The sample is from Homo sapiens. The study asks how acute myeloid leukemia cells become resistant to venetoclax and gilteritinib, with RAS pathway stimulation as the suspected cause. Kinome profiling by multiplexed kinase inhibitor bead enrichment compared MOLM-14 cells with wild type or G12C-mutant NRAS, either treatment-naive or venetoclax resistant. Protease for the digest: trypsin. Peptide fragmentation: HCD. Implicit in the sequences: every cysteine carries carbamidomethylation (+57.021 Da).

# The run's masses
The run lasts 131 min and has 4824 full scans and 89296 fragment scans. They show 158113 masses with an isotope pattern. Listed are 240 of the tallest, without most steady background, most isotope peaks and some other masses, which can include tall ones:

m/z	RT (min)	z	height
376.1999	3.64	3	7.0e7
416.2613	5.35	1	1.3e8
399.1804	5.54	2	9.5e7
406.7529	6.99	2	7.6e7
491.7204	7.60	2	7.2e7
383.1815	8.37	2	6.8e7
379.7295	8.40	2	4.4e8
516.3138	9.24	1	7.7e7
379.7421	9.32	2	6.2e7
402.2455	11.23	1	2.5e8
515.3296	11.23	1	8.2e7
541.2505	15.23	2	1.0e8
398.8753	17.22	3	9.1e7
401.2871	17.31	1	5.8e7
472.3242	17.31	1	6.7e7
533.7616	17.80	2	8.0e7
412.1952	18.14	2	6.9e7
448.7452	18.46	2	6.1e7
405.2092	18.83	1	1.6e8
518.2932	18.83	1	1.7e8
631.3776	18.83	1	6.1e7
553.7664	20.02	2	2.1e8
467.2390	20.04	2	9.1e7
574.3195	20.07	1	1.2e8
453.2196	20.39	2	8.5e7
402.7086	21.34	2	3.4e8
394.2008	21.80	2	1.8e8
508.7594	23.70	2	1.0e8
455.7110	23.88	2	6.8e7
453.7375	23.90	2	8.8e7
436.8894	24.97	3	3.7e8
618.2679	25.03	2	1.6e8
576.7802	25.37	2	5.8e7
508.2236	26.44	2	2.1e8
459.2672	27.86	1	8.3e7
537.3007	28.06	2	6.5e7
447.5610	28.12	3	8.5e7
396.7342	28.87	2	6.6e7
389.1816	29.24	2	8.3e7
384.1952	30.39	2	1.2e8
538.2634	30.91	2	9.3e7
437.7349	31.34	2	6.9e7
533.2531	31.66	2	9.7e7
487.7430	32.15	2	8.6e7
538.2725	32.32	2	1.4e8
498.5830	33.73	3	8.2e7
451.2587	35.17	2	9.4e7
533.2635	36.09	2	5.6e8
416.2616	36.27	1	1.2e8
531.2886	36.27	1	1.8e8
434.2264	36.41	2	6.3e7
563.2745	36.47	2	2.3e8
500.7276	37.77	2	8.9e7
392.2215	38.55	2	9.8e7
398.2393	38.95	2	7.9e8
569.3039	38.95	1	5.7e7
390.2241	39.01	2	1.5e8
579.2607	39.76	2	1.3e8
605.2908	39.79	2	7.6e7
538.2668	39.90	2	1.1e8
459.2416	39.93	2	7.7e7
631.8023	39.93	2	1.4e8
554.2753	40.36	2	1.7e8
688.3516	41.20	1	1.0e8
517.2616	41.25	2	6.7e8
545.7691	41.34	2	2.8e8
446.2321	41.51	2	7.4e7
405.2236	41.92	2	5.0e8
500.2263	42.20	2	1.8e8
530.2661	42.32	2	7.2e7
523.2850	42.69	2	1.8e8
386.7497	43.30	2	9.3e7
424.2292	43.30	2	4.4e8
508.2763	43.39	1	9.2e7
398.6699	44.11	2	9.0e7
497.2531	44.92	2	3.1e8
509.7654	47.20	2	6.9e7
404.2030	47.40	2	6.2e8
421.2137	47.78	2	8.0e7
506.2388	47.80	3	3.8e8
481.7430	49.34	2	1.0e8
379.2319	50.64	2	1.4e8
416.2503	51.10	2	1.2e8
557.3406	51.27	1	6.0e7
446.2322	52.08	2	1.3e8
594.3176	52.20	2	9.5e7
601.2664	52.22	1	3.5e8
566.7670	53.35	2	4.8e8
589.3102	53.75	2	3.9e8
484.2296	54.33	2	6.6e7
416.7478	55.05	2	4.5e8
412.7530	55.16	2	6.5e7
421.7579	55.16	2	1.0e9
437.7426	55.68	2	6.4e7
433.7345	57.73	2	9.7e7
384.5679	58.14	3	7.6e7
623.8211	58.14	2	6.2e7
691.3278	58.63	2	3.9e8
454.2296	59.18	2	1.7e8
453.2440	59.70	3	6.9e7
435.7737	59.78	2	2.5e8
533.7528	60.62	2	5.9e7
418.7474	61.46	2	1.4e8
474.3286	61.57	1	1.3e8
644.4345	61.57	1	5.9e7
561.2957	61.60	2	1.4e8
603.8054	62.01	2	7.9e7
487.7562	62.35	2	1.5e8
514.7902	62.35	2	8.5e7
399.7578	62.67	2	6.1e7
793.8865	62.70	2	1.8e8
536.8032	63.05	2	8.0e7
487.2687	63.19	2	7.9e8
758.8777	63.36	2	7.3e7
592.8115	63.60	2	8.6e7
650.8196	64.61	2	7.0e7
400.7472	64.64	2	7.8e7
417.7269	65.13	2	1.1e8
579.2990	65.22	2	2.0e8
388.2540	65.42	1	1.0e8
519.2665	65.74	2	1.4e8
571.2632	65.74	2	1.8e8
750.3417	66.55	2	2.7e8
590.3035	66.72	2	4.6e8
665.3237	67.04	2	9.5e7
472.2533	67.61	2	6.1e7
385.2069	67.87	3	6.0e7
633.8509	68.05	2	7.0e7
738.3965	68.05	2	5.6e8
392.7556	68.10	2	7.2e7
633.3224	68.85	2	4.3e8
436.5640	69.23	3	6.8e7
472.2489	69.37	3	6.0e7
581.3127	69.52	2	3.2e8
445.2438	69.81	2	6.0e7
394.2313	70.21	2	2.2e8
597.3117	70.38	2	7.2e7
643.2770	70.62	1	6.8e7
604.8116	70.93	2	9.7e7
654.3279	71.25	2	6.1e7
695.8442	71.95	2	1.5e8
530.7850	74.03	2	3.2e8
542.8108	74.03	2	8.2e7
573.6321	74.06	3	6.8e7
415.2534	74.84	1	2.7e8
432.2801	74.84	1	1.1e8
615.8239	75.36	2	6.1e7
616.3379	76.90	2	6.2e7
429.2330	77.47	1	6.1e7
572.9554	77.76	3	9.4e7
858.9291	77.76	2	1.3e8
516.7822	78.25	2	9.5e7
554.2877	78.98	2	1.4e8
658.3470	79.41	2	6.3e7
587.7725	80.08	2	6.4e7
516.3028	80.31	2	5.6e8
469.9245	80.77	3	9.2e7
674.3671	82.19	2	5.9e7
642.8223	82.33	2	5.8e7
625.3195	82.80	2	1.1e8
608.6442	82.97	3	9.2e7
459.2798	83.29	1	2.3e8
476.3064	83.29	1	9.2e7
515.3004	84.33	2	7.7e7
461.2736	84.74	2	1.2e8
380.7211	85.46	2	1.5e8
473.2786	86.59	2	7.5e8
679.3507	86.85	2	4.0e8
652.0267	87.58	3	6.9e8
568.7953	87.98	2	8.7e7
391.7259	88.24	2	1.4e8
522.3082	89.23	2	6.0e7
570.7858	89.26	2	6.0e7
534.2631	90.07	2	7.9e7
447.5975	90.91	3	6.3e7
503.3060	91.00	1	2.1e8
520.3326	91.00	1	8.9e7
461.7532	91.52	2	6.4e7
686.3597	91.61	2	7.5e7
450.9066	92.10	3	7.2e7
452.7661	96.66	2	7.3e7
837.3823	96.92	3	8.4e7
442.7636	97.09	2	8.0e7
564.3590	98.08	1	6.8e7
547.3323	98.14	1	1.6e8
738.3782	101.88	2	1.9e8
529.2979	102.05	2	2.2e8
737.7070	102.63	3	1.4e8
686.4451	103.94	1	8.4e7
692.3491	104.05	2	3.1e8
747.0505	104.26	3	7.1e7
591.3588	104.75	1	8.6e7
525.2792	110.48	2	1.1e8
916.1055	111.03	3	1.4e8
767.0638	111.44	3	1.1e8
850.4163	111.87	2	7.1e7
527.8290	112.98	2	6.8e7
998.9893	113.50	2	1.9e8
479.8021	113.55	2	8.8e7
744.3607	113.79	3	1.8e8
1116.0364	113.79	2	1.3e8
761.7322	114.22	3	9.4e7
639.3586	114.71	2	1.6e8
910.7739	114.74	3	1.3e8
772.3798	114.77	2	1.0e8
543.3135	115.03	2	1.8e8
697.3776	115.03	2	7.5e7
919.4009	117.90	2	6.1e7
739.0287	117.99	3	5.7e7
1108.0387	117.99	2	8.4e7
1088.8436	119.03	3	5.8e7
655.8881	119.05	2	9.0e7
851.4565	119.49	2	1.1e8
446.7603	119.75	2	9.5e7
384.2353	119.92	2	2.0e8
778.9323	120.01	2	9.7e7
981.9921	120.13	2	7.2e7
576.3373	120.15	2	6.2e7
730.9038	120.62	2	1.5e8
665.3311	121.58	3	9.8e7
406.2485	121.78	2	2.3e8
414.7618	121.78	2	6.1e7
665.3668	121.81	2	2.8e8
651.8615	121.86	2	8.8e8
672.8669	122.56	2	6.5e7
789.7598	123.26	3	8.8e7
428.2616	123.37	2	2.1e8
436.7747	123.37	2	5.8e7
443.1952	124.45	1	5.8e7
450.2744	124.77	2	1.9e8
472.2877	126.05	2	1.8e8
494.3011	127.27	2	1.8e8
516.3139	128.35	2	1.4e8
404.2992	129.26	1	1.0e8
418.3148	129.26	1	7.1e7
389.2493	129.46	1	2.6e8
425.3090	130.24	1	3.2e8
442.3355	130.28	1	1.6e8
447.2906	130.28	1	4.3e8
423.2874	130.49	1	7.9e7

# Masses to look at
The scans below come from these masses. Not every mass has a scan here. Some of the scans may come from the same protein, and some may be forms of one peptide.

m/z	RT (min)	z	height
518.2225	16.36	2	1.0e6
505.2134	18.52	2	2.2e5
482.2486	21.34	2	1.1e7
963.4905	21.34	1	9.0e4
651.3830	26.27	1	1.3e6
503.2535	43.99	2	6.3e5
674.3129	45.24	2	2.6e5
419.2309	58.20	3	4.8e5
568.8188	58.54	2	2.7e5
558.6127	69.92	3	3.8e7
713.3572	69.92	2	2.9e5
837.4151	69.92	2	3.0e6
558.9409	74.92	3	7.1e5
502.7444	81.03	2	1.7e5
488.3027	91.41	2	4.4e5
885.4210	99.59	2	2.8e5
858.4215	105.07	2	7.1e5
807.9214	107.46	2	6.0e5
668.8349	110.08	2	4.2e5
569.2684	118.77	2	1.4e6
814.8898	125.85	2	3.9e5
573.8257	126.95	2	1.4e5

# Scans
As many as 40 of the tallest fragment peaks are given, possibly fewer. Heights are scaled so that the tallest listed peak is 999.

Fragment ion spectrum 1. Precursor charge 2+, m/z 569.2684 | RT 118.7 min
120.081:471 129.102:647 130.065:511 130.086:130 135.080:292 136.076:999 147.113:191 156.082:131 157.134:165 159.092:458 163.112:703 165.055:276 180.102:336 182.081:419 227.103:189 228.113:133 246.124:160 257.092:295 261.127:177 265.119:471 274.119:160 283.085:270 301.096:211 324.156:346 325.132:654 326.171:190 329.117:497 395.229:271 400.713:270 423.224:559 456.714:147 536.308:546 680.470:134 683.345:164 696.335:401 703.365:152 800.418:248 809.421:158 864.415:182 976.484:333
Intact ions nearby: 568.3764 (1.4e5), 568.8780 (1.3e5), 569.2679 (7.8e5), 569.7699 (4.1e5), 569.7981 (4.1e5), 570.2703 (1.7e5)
Annotated peaks: 182.081: y(1) +Y | 329.117: y(2) +M[Oxidation] | 864.415: y(7) | 274.119: b(2) +WS | 696.335: b(6) | 809.421: b(7) +L | 265.119: y(2)-CH4SO | 703.365: y(6)-CH4SO | 800.418: y(7)-CH4SO | 246.124: a(2) | 324.156: internal PPE | 326.171: internal PEV | 423.224: internal PPEV | 536.308: internal PPEVL | 683.345: internal PPEVLM[Oxidation] | 136.076: immonium Y | 159.092: immonium W
Putative peptide: WSPPEVLM[Oxidation]Y (confidence 99%)

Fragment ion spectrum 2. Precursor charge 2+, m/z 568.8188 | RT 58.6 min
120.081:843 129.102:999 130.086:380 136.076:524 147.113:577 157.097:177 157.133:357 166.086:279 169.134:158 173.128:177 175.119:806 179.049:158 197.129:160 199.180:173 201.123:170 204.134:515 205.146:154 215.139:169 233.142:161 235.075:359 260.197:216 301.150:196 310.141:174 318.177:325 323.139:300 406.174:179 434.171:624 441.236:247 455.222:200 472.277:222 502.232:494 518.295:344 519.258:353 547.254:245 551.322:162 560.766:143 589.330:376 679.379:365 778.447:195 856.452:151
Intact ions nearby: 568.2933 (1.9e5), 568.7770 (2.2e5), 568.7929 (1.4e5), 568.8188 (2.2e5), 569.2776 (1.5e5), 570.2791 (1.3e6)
Annotated peaks: 147.113: y(1) +K | 679.379: y(7) | 778.447: y(8) +V | 157.097: b(2) +GV | 130.086: y(1)-NH3 | 201.123: y(2)-NH3 | 129.102: a(2) | 136.076: immonium Y
Putative peptide: GVTTVGVAYAAK (confidence 80%)

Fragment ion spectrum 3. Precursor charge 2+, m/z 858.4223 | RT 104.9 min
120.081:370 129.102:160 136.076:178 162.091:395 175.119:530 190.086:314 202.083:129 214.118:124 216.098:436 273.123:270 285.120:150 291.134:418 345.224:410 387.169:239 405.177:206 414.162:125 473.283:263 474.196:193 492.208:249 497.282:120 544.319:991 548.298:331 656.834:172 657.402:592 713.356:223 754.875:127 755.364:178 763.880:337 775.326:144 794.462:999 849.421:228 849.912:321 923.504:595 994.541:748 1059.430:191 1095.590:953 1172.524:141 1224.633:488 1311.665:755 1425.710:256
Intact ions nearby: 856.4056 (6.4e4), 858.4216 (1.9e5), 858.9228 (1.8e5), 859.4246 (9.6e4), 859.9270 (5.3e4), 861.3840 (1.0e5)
Annotated peaks: 175.119: y(1) +R | 345.224: y(3) +GL | 473.283: y(4) +Q | 544.319: y(5) +A | 657.402: y(6) +I | 794.462: y(7) +H | 923.504: y(8) +E | 994.541: y(9) +A | 1095.590: y(10) +T | 548.298: y(10) 2+ | 1224.633: y(11) +E | 1311.665: y(12) +S | 1425.710: y(13) +N | 713.356: y(13) 2+ | 763.880: y(14) 2+ +T | 190.086: b(1) +[Acetyl]-F | 291.134: b(2) +T | 405.177: b(3) +N | 492.208: b(4) +S | 1059.430: b(9) | 1172.524: b(10) +I | 754.875: y(14)-H2O 2+ | 755.364: y(14)-NH3 2+ | 273.123: b(2)-H2O | 387.169: b(3)-H2O | 474.196: b(4)-H2O | 775.326: b(7)-H2O | 162.091: a(1) | 849.421: prec-H2O 2+ | 849.912: prec-NH3 2+ | 202.083: internal NS | 216.098: internal TN | 120.081: immonium F
Putative peptide: [Acetyl]-FTNSETAEHIAQGLR (confidence 85%)

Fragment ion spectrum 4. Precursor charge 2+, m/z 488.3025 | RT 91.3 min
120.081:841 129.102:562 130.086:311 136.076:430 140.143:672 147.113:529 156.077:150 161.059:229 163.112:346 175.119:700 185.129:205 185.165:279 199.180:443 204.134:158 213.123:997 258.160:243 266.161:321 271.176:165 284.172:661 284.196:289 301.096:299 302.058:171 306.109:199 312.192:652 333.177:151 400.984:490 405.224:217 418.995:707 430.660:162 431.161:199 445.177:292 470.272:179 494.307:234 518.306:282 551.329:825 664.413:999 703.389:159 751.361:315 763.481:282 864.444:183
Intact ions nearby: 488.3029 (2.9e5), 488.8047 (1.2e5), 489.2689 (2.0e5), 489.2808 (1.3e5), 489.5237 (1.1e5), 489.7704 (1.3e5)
Annotated peaks: 147.113: y(1) +K | 284.172: y(2) +H | 494.307: y(4) +PI | 551.329: y(5) +G | 664.413: y(6) +L | 763.481: y(7) +V | 213.123: b(2) +[Acetyl]-GL | 312.192: b(3) +V | 129.102: y(1)-H2O | 130.086: y(1)-NH3 | 266.161: y(2)-H2O | 185.129: a(2) | 284.196: a(3) | 405.224: internal GPIH
Putative peptide: [Acetyl]-GLVLGPIHK (confidence 85%)

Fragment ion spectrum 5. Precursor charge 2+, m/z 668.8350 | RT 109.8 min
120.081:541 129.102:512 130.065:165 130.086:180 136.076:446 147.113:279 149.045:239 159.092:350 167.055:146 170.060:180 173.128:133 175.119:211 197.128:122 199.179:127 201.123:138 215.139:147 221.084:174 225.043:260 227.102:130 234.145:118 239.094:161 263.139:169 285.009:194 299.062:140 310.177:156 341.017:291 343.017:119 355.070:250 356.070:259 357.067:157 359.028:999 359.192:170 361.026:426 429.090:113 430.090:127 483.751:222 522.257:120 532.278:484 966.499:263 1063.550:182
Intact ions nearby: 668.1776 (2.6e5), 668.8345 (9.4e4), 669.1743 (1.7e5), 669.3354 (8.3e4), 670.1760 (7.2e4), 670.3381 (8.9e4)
Annotated peaks: 147.113: y(1) +K | 234.145: y(2) +S | 966.499: y(8) | 483.751: y(8) 2+ | 1063.550: y(9) +P | 532.278: y(9) 2+ | 129.102: y(1)-H2O | 130.086: y(1)-NH3 | 136.076: immonium Y | 159.092: immonium W
Putative peptide: WSPPEVLMYSK (confidence 90%)

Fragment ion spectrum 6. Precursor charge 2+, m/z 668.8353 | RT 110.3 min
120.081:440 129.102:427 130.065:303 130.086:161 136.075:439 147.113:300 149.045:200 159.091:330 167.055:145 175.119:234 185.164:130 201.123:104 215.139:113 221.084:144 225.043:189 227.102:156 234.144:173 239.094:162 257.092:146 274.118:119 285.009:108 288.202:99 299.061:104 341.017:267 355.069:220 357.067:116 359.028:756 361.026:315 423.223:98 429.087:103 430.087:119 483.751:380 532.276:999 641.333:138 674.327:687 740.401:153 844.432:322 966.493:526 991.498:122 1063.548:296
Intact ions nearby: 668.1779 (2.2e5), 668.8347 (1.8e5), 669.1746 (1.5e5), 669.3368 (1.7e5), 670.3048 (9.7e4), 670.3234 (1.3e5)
Same precursor as scan 5. The peaks in common include that scan's y(1), y(2), y(8), y(8) 2+, y(9) and y(9) 2+.
Annotated peaks: 147.113: y(1) +K | 234.144: y(2) +S | 641.333: y(5) +LMY | 740.401: y(6) +V | 966.493: y(8) +PE | 483.751: y(8) 2+ | 1063.548: y(9) +P | 532.276: y(9) 2+ | 274.118: b(2) +WS | 129.102: y(1)-H2O | 130.086: y(1)-NH3 | 423.223: internal PPEV | 136.075: immonium Y | 159.091: immonium W
Putative peptide: WSPPEVLMYSK (confidence 99%)

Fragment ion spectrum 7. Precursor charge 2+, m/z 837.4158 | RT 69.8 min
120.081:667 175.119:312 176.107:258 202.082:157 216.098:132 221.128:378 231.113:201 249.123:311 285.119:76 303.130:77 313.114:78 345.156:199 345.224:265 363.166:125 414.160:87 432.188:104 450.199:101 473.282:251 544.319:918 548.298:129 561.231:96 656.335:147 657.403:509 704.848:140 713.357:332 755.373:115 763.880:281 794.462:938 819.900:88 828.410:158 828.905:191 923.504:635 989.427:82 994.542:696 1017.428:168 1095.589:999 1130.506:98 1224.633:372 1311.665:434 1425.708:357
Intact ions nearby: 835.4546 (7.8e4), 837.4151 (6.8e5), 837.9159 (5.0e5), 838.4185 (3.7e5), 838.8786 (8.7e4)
Against scan 3, this peptide measures about 42.01 Da lighter. Recurring here: scan 3's y(9), y(10), y(10) 2+, y(11), y(12), y(13), y(13) 2+ and y(14) 2+. Moved by the same mass: that scan's b(2) to 249.123, b(3) to 363.166, b(4) to 450.199, b(9) to 1017.428, b(10) to 1130.506.
Annotated peaks: 175.119: y(1) +R | 345.224: y(3) +GL | 473.282: y(4) +Q | 544.319: y(5) +A | 657.403: y(6) +I | 794.462: y(7) +H | 923.504: y(8) +E | 994.542: y(9) +A | 1095.589: y(10) +T | 548.298: y(10) 2+ | 1224.633: y(11) +E | 1311.665: y(12) +S | 656.335: y(12) 2+ | 1425.708: y(13) +N | 713.357: y(13) 2+ | 763.880: y(14) 2+ +T | 249.123: b(2) +FT | 363.166: b(3) +N | 450.199: b(4) +S | 1017.428: b(9) | 1130.506: b(10) +I | 704.848: y(13)-NH3 2+ | 755.373: y(14)-NH3 2+ | 231.113: b(2)-H2O | 345.156: b(3)-H2O | 432.188: b(4)-H2O | 561.231: b(5)-H2O | 221.128: a(2) | 989.427: a(9) | 828.410: prec-H2O 2+ | 828.905: prec-NH3 2+ | 202.082: internal NS | 216.098: internal TN | 285.119: internal TNS-H2O | 303.130: internal TNS | 120.081: immonium F
Putative peptide: FTNSETAEHIAQGLR (confidence 99%)

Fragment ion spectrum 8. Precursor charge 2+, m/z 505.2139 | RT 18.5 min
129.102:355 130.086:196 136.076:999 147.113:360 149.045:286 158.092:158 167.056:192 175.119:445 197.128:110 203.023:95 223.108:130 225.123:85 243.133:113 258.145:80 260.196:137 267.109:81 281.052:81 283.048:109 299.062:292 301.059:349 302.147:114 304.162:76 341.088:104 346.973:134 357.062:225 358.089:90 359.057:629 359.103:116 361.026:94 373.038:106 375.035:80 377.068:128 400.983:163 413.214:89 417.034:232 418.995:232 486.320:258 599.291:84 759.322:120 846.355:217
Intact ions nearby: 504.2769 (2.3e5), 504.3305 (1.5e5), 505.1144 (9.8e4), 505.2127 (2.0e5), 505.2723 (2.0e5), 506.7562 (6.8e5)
Annotated peaks: 147.113: y(1) +K | 413.214: y(3) +HE | 599.291: y(4) +W | 759.322: y(5) +C | 846.355: y(6) +S | 129.102: y(1)-H2O | 130.086: y(1)-NH3 | 258.145: y(2)-H2O | 223.108: a(2) | 136.076: immonium Y
Putative peptide: YSCWHEK (confidence 99%)

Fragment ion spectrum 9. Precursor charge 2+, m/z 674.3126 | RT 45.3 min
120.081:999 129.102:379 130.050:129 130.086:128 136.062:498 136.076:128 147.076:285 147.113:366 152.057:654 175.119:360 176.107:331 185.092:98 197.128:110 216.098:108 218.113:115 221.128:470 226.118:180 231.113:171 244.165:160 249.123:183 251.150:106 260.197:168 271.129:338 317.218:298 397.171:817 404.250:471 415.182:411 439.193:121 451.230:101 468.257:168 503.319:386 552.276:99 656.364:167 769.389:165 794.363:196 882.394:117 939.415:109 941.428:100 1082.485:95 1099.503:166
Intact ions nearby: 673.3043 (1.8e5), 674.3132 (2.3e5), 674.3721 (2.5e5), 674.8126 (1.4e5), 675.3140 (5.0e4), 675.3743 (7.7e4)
Relative to scan 7, this peptide measures about 326.21 Da lighter. The peaks in common include scan 7's b(2). Moved by the same mass: scan 7's y(4) to 147.076 (y(1) here), y(5) to 218.113 (y(2) here), y(7) to 468.257 (y(4) here), y(10) to 769.389 (y(7) here), y(13) to 1099.503 (y(10) here).
Annotated peaks: 147.076: y(1) +Q | 218.113: y(2) +A | 468.257: y(4) +HI | 769.389: y(7) +TAE | 1099.503: y(10) +NSE | 249.123: b(2) +FT | 130.050: y(1)-NH3 | 451.230: y(4)-NH3 | 1082.485: y(10)-NH3 | 231.113: b(2)-H2O | 221.128: a(2) | 439.193: internal TAEH | 120.081: immonium F
Putative peptide: FTNSETAEHIAQ (confidence 90%)

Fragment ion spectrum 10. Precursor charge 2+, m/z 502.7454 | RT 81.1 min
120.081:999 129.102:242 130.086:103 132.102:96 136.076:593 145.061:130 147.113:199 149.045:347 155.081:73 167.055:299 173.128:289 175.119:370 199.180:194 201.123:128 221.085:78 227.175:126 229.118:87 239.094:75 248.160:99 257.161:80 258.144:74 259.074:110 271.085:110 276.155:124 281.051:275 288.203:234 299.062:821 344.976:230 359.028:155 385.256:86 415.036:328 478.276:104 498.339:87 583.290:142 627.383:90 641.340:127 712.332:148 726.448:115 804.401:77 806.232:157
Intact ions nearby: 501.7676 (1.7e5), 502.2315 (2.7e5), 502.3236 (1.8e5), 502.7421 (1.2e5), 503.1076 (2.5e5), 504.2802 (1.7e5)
Annotated peaks: 175.119: y(1) +R | 288.203: y(2) +L | 478.276: y(3) +W[Trp->Kynurenin] | 641.340: y(4) +Y | 804.401: y(5) +Y | 136.076: immonium Y
Putative peptide: EAYYW[Trp->Kynurenin]LR (confidence 75%)

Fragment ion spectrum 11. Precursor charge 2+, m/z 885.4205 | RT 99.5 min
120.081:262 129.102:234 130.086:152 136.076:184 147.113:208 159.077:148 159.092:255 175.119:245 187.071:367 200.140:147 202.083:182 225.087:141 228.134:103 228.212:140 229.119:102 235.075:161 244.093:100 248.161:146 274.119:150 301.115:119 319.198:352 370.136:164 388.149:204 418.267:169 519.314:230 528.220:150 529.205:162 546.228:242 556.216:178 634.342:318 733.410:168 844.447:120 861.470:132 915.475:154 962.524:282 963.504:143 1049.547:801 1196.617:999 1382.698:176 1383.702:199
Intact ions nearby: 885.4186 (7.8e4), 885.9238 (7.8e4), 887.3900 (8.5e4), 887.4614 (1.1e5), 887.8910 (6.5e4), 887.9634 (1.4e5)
Annotated peaks: 147.113: y(1) +K | 248.161: y(2) +T | 319.198: y(3) +A | 418.267: y(4) +V | 519.314: y(5) +T | 634.342: y(6) +D | 733.410: y(7) +V | 861.470: y(8) +Q | 962.524: y(9) +T | 1049.547: y(10) +S | 1196.617: y(11) +F | 1382.698: y(12) +W | 187.071: b(2) +GE | 301.115: b(3) +N | 388.149: b(4) +S | 129.102: y(1)-H2O | 130.086: y(1)-NH3 | 844.447: y(8)-NH3 | 370.136: b(4)-H2O | 556.216: b(5)-H2O | 159.077: a(2) | 200.140: internal QV-CO | 202.083: internal NS | 228.134: internal QV | 244.093: internal EN | 274.119: internal SW | 120.081: immonium F | 159.092: immonium W | 1383.702: y(12) isotope
Putative peptide: GENSWFSTQVDTVATK (confidence 99%)

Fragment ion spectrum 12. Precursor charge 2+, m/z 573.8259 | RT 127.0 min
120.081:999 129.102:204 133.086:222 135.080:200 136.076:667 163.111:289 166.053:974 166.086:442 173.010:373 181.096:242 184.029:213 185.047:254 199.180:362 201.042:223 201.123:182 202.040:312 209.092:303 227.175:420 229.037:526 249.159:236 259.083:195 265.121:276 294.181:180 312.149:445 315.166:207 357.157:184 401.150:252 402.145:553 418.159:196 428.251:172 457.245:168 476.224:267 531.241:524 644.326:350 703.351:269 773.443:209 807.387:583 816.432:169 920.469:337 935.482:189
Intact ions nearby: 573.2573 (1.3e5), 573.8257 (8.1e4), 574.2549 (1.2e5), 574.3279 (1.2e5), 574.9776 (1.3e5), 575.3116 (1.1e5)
Annotated peaks: 166.053: y(1) +M[Oxidation] | 265.121: y(2) +V | 807.387: y(7) | 920.469: y(8) +L | 227.175: b(2) +IL | 201.123: y(2)-CH4SO | 199.180: a(2) | 315.166: internal LSN | 428.251: internal LLSN
Putative peptide: ILLSNILDVM[Oxidation] (confidence 55%)

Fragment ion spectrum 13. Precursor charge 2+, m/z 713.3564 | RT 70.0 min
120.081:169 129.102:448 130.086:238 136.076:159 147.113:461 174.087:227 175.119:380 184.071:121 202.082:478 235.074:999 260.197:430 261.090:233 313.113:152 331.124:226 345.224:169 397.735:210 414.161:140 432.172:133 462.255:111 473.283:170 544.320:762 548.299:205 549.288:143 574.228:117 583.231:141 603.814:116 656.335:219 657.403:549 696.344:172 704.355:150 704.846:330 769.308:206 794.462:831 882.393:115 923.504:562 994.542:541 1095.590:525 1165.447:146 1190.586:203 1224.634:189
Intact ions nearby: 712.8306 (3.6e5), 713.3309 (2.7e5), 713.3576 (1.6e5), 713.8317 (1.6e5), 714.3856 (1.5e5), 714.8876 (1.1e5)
Compared with scan 7, this peptide measures about 248.12 Da lighter. The two peak together, so the shorter may have broken off the longer in the ion source. The peaks in common include scan 7's y(6), y(7), y(8), y(9), y(10), y(10) 2+, y(11) and y(12) 2+. Moved by the same mass: scan 7's b(4) to 202.082 (b(2) here), b(9) to 769.308 (b(7) here), b(10) to 882.393 (b(8) here).
Annotated peaks: 175.119: y(1) +R | 345.224: y(3) +GL | 473.283: y(4) +Q | 544.320: y(5) +A | 657.403: y(6) +I | 794.462: y(7) +H | 397.735: y(7) 2+ | 923.504: y(8) +E | 462.255: y(8) 2+ | 994.542: y(9) +A | 1095.590: y(10) +T | 548.299: y(10) 2+ | 1224.634: y(11) +E | 656.335: y(12) 2+ +S | 202.082: b(2) +NS | 331.124: b(3) +E | 432.172: b(4) +T | 769.308: b(7) +AEH | 882.393: b(8) +I | 603.814: y(11)-H2O 2+ | 184.071: b(2)-H2O | 313.113: b(3)-H2O | 414.161: b(4)-H2O | 174.087: a(2) | 704.355: prec-H2O 2+ | 704.846: prec-NH3 2+
Putative peptide: NSETAEHIAQGLR (confidence 99%)

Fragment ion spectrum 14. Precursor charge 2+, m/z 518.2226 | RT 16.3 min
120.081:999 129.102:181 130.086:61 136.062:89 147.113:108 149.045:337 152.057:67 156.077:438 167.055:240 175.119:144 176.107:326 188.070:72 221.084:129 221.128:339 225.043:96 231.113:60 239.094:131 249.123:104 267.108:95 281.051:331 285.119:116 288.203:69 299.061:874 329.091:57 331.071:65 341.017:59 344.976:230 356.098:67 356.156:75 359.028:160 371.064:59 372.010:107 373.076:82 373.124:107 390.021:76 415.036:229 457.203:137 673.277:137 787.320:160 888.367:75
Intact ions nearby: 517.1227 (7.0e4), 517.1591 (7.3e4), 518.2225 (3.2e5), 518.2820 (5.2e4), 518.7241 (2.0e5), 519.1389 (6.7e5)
Relative to scan 9, the neutral mass is about 312.18 Da lighter. Recurring here: scan 9's b(2). Moved by the same mass: that scan's y(4) to 156.077 (y(1) here), y(7) to 457.203 (y(4) here), y(10) to 787.320 (y(7) here).
Annotated peaks: 156.077: y(1) +H | 285.119: y(2) +E | 356.156: y(3) +A | 457.203: y(4) +T | 673.277: y(6) +SE | 787.320: y(7) +N | 888.367: y(8) +T | 249.123: b(2) +FT | 267.108: y(2)-H2O | 231.113: b(2)-H2O | 221.128: a(2) | 120.081: immonium F
Putative peptide: FTNSETAEH (confidence 99%)

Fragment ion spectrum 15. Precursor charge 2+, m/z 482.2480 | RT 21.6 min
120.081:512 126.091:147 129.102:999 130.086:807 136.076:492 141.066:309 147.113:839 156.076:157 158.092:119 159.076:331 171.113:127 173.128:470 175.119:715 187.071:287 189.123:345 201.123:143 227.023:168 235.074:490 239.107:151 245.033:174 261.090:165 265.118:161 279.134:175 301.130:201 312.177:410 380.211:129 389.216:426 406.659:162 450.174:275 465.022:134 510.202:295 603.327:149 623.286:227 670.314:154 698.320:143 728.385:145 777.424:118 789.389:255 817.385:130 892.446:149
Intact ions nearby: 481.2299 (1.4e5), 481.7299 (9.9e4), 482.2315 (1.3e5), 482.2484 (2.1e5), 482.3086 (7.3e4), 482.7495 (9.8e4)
Annotated peaks: 147.113: y(1) +K | 777.424: y(6) | 389.216: y(6) 2+ | 892.446: y(7) +D | 187.071: b(2) +AD | 670.314: b(6) | 817.385: b(7) +F | 129.102: y(1)-H2O | 130.086: y(1)-NH3 | 380.211: y(6)-H2O 2+ | 159.076: a(2) | 789.389: a(7) | 120.081: immonium F
Putative peptide: ADERPTFK (confidence 95%)

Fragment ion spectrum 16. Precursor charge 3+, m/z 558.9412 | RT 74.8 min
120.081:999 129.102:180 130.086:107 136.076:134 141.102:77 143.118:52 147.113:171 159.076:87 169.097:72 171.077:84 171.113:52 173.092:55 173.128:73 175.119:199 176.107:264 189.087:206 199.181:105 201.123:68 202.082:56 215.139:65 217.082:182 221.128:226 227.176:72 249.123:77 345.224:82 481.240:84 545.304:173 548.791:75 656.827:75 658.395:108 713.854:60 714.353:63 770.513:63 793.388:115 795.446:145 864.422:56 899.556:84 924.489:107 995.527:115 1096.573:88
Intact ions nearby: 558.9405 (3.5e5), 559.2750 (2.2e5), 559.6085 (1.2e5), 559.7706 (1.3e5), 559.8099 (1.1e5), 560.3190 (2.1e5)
Relative to scan 7, the neutral mass is about 0.98 Da heavier. Recurring here: that scan's b(2), y(1) and y(3). Shifted by that mass: scan 7's y(5) to 545.304, y(7) to 795.446, y(8) to 924.489, y(9) to 995.527, y(10) to 1096.573.
Annotated peaks: 175.119: y(1) +R | 345.224: y(3) +GL | 545.304: y(5) +AQ[Deamidated] | 795.446: y(7) +HI | 924.489: y(8) +E | 995.527: y(9) +A | 1096.573: y(10) +T | 548.791: y(10) 2+ | 656.827: y(12) 2+ +SE | 713.854: y(13) 2+ +N | 249.123: b(2) +FT | 221.128: a(2) | 143.118: internal GL-CO | 171.113: internal GL | 173.092: internal TA | 189.087: internal SE-CO | 202.082: internal NS | 217.082: internal SE | 120.081: immonium F | 714.353: y(13) 2+ isotope
Putative peptide: FTNSETAEHIAQ[Deamidated]GLR (confidence 98%)

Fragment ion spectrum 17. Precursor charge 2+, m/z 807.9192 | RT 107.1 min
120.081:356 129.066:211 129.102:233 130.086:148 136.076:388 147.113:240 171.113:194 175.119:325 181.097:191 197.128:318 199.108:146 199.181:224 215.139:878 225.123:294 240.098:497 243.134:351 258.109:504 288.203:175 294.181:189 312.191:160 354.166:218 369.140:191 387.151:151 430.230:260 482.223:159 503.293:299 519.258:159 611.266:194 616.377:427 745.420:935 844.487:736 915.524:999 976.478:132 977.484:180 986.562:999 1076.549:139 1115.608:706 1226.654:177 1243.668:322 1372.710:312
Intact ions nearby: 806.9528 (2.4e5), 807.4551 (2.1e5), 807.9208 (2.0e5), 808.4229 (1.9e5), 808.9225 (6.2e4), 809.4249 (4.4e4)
Annotated peaks: 175.119: y(1) +R | 288.203: y(2) +L | 503.293: y(4) +SQ | 616.377: y(5) +L | 745.420: y(6) +E | 844.487: y(7) +V | 915.524: y(8) +A | 986.562: y(9) +A | 1115.608: y(10) +E | 1243.668: y(11) +Q | 1372.710: y(12) +E | 243.134: b(2) +EI | 225.123: b(2)-H2O | 354.166: b(3)-H2O | 482.223: b(4)-H2O | 611.266: b(5)-H2O | 215.139: a(2) | 171.113: internal AV | 240.098: internal EQ-H2O | 258.109: internal EQ | 369.140: internal EQE-H2O | 387.151: internal EQE
Putative peptide: EIEQEAAVELSQLR (confidence 99%)

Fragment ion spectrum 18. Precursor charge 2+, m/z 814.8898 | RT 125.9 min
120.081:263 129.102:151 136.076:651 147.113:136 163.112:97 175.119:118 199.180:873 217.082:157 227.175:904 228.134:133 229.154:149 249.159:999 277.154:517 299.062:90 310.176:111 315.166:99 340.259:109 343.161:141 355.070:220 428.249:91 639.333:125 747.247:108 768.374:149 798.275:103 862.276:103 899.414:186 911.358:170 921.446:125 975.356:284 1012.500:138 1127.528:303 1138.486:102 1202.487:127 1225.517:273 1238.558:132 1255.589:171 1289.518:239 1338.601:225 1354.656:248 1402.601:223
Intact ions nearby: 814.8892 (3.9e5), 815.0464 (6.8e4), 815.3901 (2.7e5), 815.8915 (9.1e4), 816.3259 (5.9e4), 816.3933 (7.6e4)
Annotated peaks: 747.247: y(6) | 862.276: y(7) +D | 975.356: y(8) +L | 1202.487: y(10) +NI | 1289.518: y(11) +S | 1402.601: y(12) +L | 227.175: b(2) +IL | 340.259: b(3) +L | 217.082: y(2)-H2O | 798.275: y(7)-CH4SO | 911.358: y(8)-CH4SO | 1138.486: y(10)-CH4SO | 1225.517: y(11)-CH4SO | 1338.601: y(12)-CH4SO | 199.180: a(2) | 315.166: internal LSN | 428.249: internal LLSN
Putative peptide: ILLSNILDVM[Oxidation]DEES and a sodium ion in place of a proton (+21.982 Da), position not fixed by the fragments (confidence 40%)

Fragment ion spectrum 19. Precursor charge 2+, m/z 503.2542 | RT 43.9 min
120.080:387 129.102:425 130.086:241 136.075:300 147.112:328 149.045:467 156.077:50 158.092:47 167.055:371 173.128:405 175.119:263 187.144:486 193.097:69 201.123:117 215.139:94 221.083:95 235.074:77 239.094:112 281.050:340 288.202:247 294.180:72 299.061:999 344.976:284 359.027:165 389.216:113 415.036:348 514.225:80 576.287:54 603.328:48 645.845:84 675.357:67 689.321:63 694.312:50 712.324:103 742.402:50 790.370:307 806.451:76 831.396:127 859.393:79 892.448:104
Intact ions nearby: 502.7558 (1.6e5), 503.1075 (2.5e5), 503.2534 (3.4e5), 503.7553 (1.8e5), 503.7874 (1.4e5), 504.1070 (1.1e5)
Relative to scan 15, this peptide measures about 42.01 Da heavier. Shared peaks include scan 15's y(1), y(6) 2+ and y(7). Moved by the same mass: scan 15's b(6) to 712.324, b(7) to 859.393.
Annotated peaks: 147.112: y(1) +K | 294.180: y(2) +F | 389.216: y(6) 2+ | 892.448: y(7) +D | 514.225: b(4) | 712.324: b(6) +PT | 859.393: b(7) +F | 129.102: y(1)-H2O | 130.086: y(1)-NH3 | 694.312: b(6)-H2O | 831.396: a(7) | 120.080: immonium F
Putative peptide: [Acetyl]-ADERPTFK (confidence 85%)

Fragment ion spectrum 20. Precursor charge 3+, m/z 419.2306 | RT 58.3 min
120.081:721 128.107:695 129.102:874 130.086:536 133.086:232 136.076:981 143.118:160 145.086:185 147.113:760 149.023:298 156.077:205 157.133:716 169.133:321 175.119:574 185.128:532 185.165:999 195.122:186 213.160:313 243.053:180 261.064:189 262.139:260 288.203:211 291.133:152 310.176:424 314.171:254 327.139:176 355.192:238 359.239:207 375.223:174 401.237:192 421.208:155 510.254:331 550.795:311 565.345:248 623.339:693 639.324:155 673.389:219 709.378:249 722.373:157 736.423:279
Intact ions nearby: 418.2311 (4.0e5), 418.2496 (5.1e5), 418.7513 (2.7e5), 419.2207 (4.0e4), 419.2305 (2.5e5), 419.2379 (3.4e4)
Annotated peaks: no assignments
Putative peptide: unknown

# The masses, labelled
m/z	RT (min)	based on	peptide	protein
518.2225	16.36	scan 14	FTNSETAEH	BTK
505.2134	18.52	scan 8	YSCWHEK	BTK (or a close relative)
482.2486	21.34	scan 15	ADERPTFK	BTK
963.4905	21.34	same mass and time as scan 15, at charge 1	ADERPTFK	BTK
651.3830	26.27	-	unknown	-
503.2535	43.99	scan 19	[Acetyl]-ADERPTFK	BTK
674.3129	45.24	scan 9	FTNSETAEHIAQ	BTK
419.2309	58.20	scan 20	unknown	-
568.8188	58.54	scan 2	GVTTVGVAYAAK (uncertain)	UQCRFS1 (or a close relative), if the peptide is right
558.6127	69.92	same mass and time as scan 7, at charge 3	FTNSETAEHIAQGLR	BTK
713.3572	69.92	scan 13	NSETAEHIAQGLR	BTK
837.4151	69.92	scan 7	FTNSETAEHIAQGLR	BTK
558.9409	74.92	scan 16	FTNSETAEHIAQ[Deamidated]GLR	BTK
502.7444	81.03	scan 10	EAYYW[Trp->Kynurenin]LR (uncertain)	STT3A, if the peptide is right
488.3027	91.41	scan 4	[Acetyl]-GLVLGPIHK	SLC3A2
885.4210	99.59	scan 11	GENSWFSTQVDTVATK	SLC3A2
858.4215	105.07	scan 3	[Acetyl]-FTNSETAEHIAQGLR	BTK
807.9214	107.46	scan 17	EIEQEAAVELSQLR	UQCRFS1
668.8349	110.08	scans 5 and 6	WSPPEVLMYSK	BTK
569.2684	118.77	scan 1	WSPPEVLM[Oxidation]Y	BTK
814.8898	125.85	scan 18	ILLSNILDVM[Oxidation]DEES + a sodium ion in place of a proton (+21.982 Da) (site open) (only a guess)	BTK, if the peptide is right
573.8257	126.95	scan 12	ILLSNILDVM[Oxidation] (uncertain)	BTK, if the peptide is right

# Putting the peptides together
- Scans 1, 3, 5, 6, 7, 8, 9, 13, 14, 15, 16 and 19: 8 peptides of Tyrosine-protein kinase BTK (BTK, Q06187). These scans cover residues 563-573, 601-615 and 631-645 of its 659 residues. 1 of the peptides could also come from a close relative. Scans 12 and 18 may belong here too.
- Scans 4 and 11: 2 peptides of Amino acid transporter heavy chain SLC3A2 (SLC3A2, P08195). These scans cover residues 258-266 and 314-329 of its 630 residues.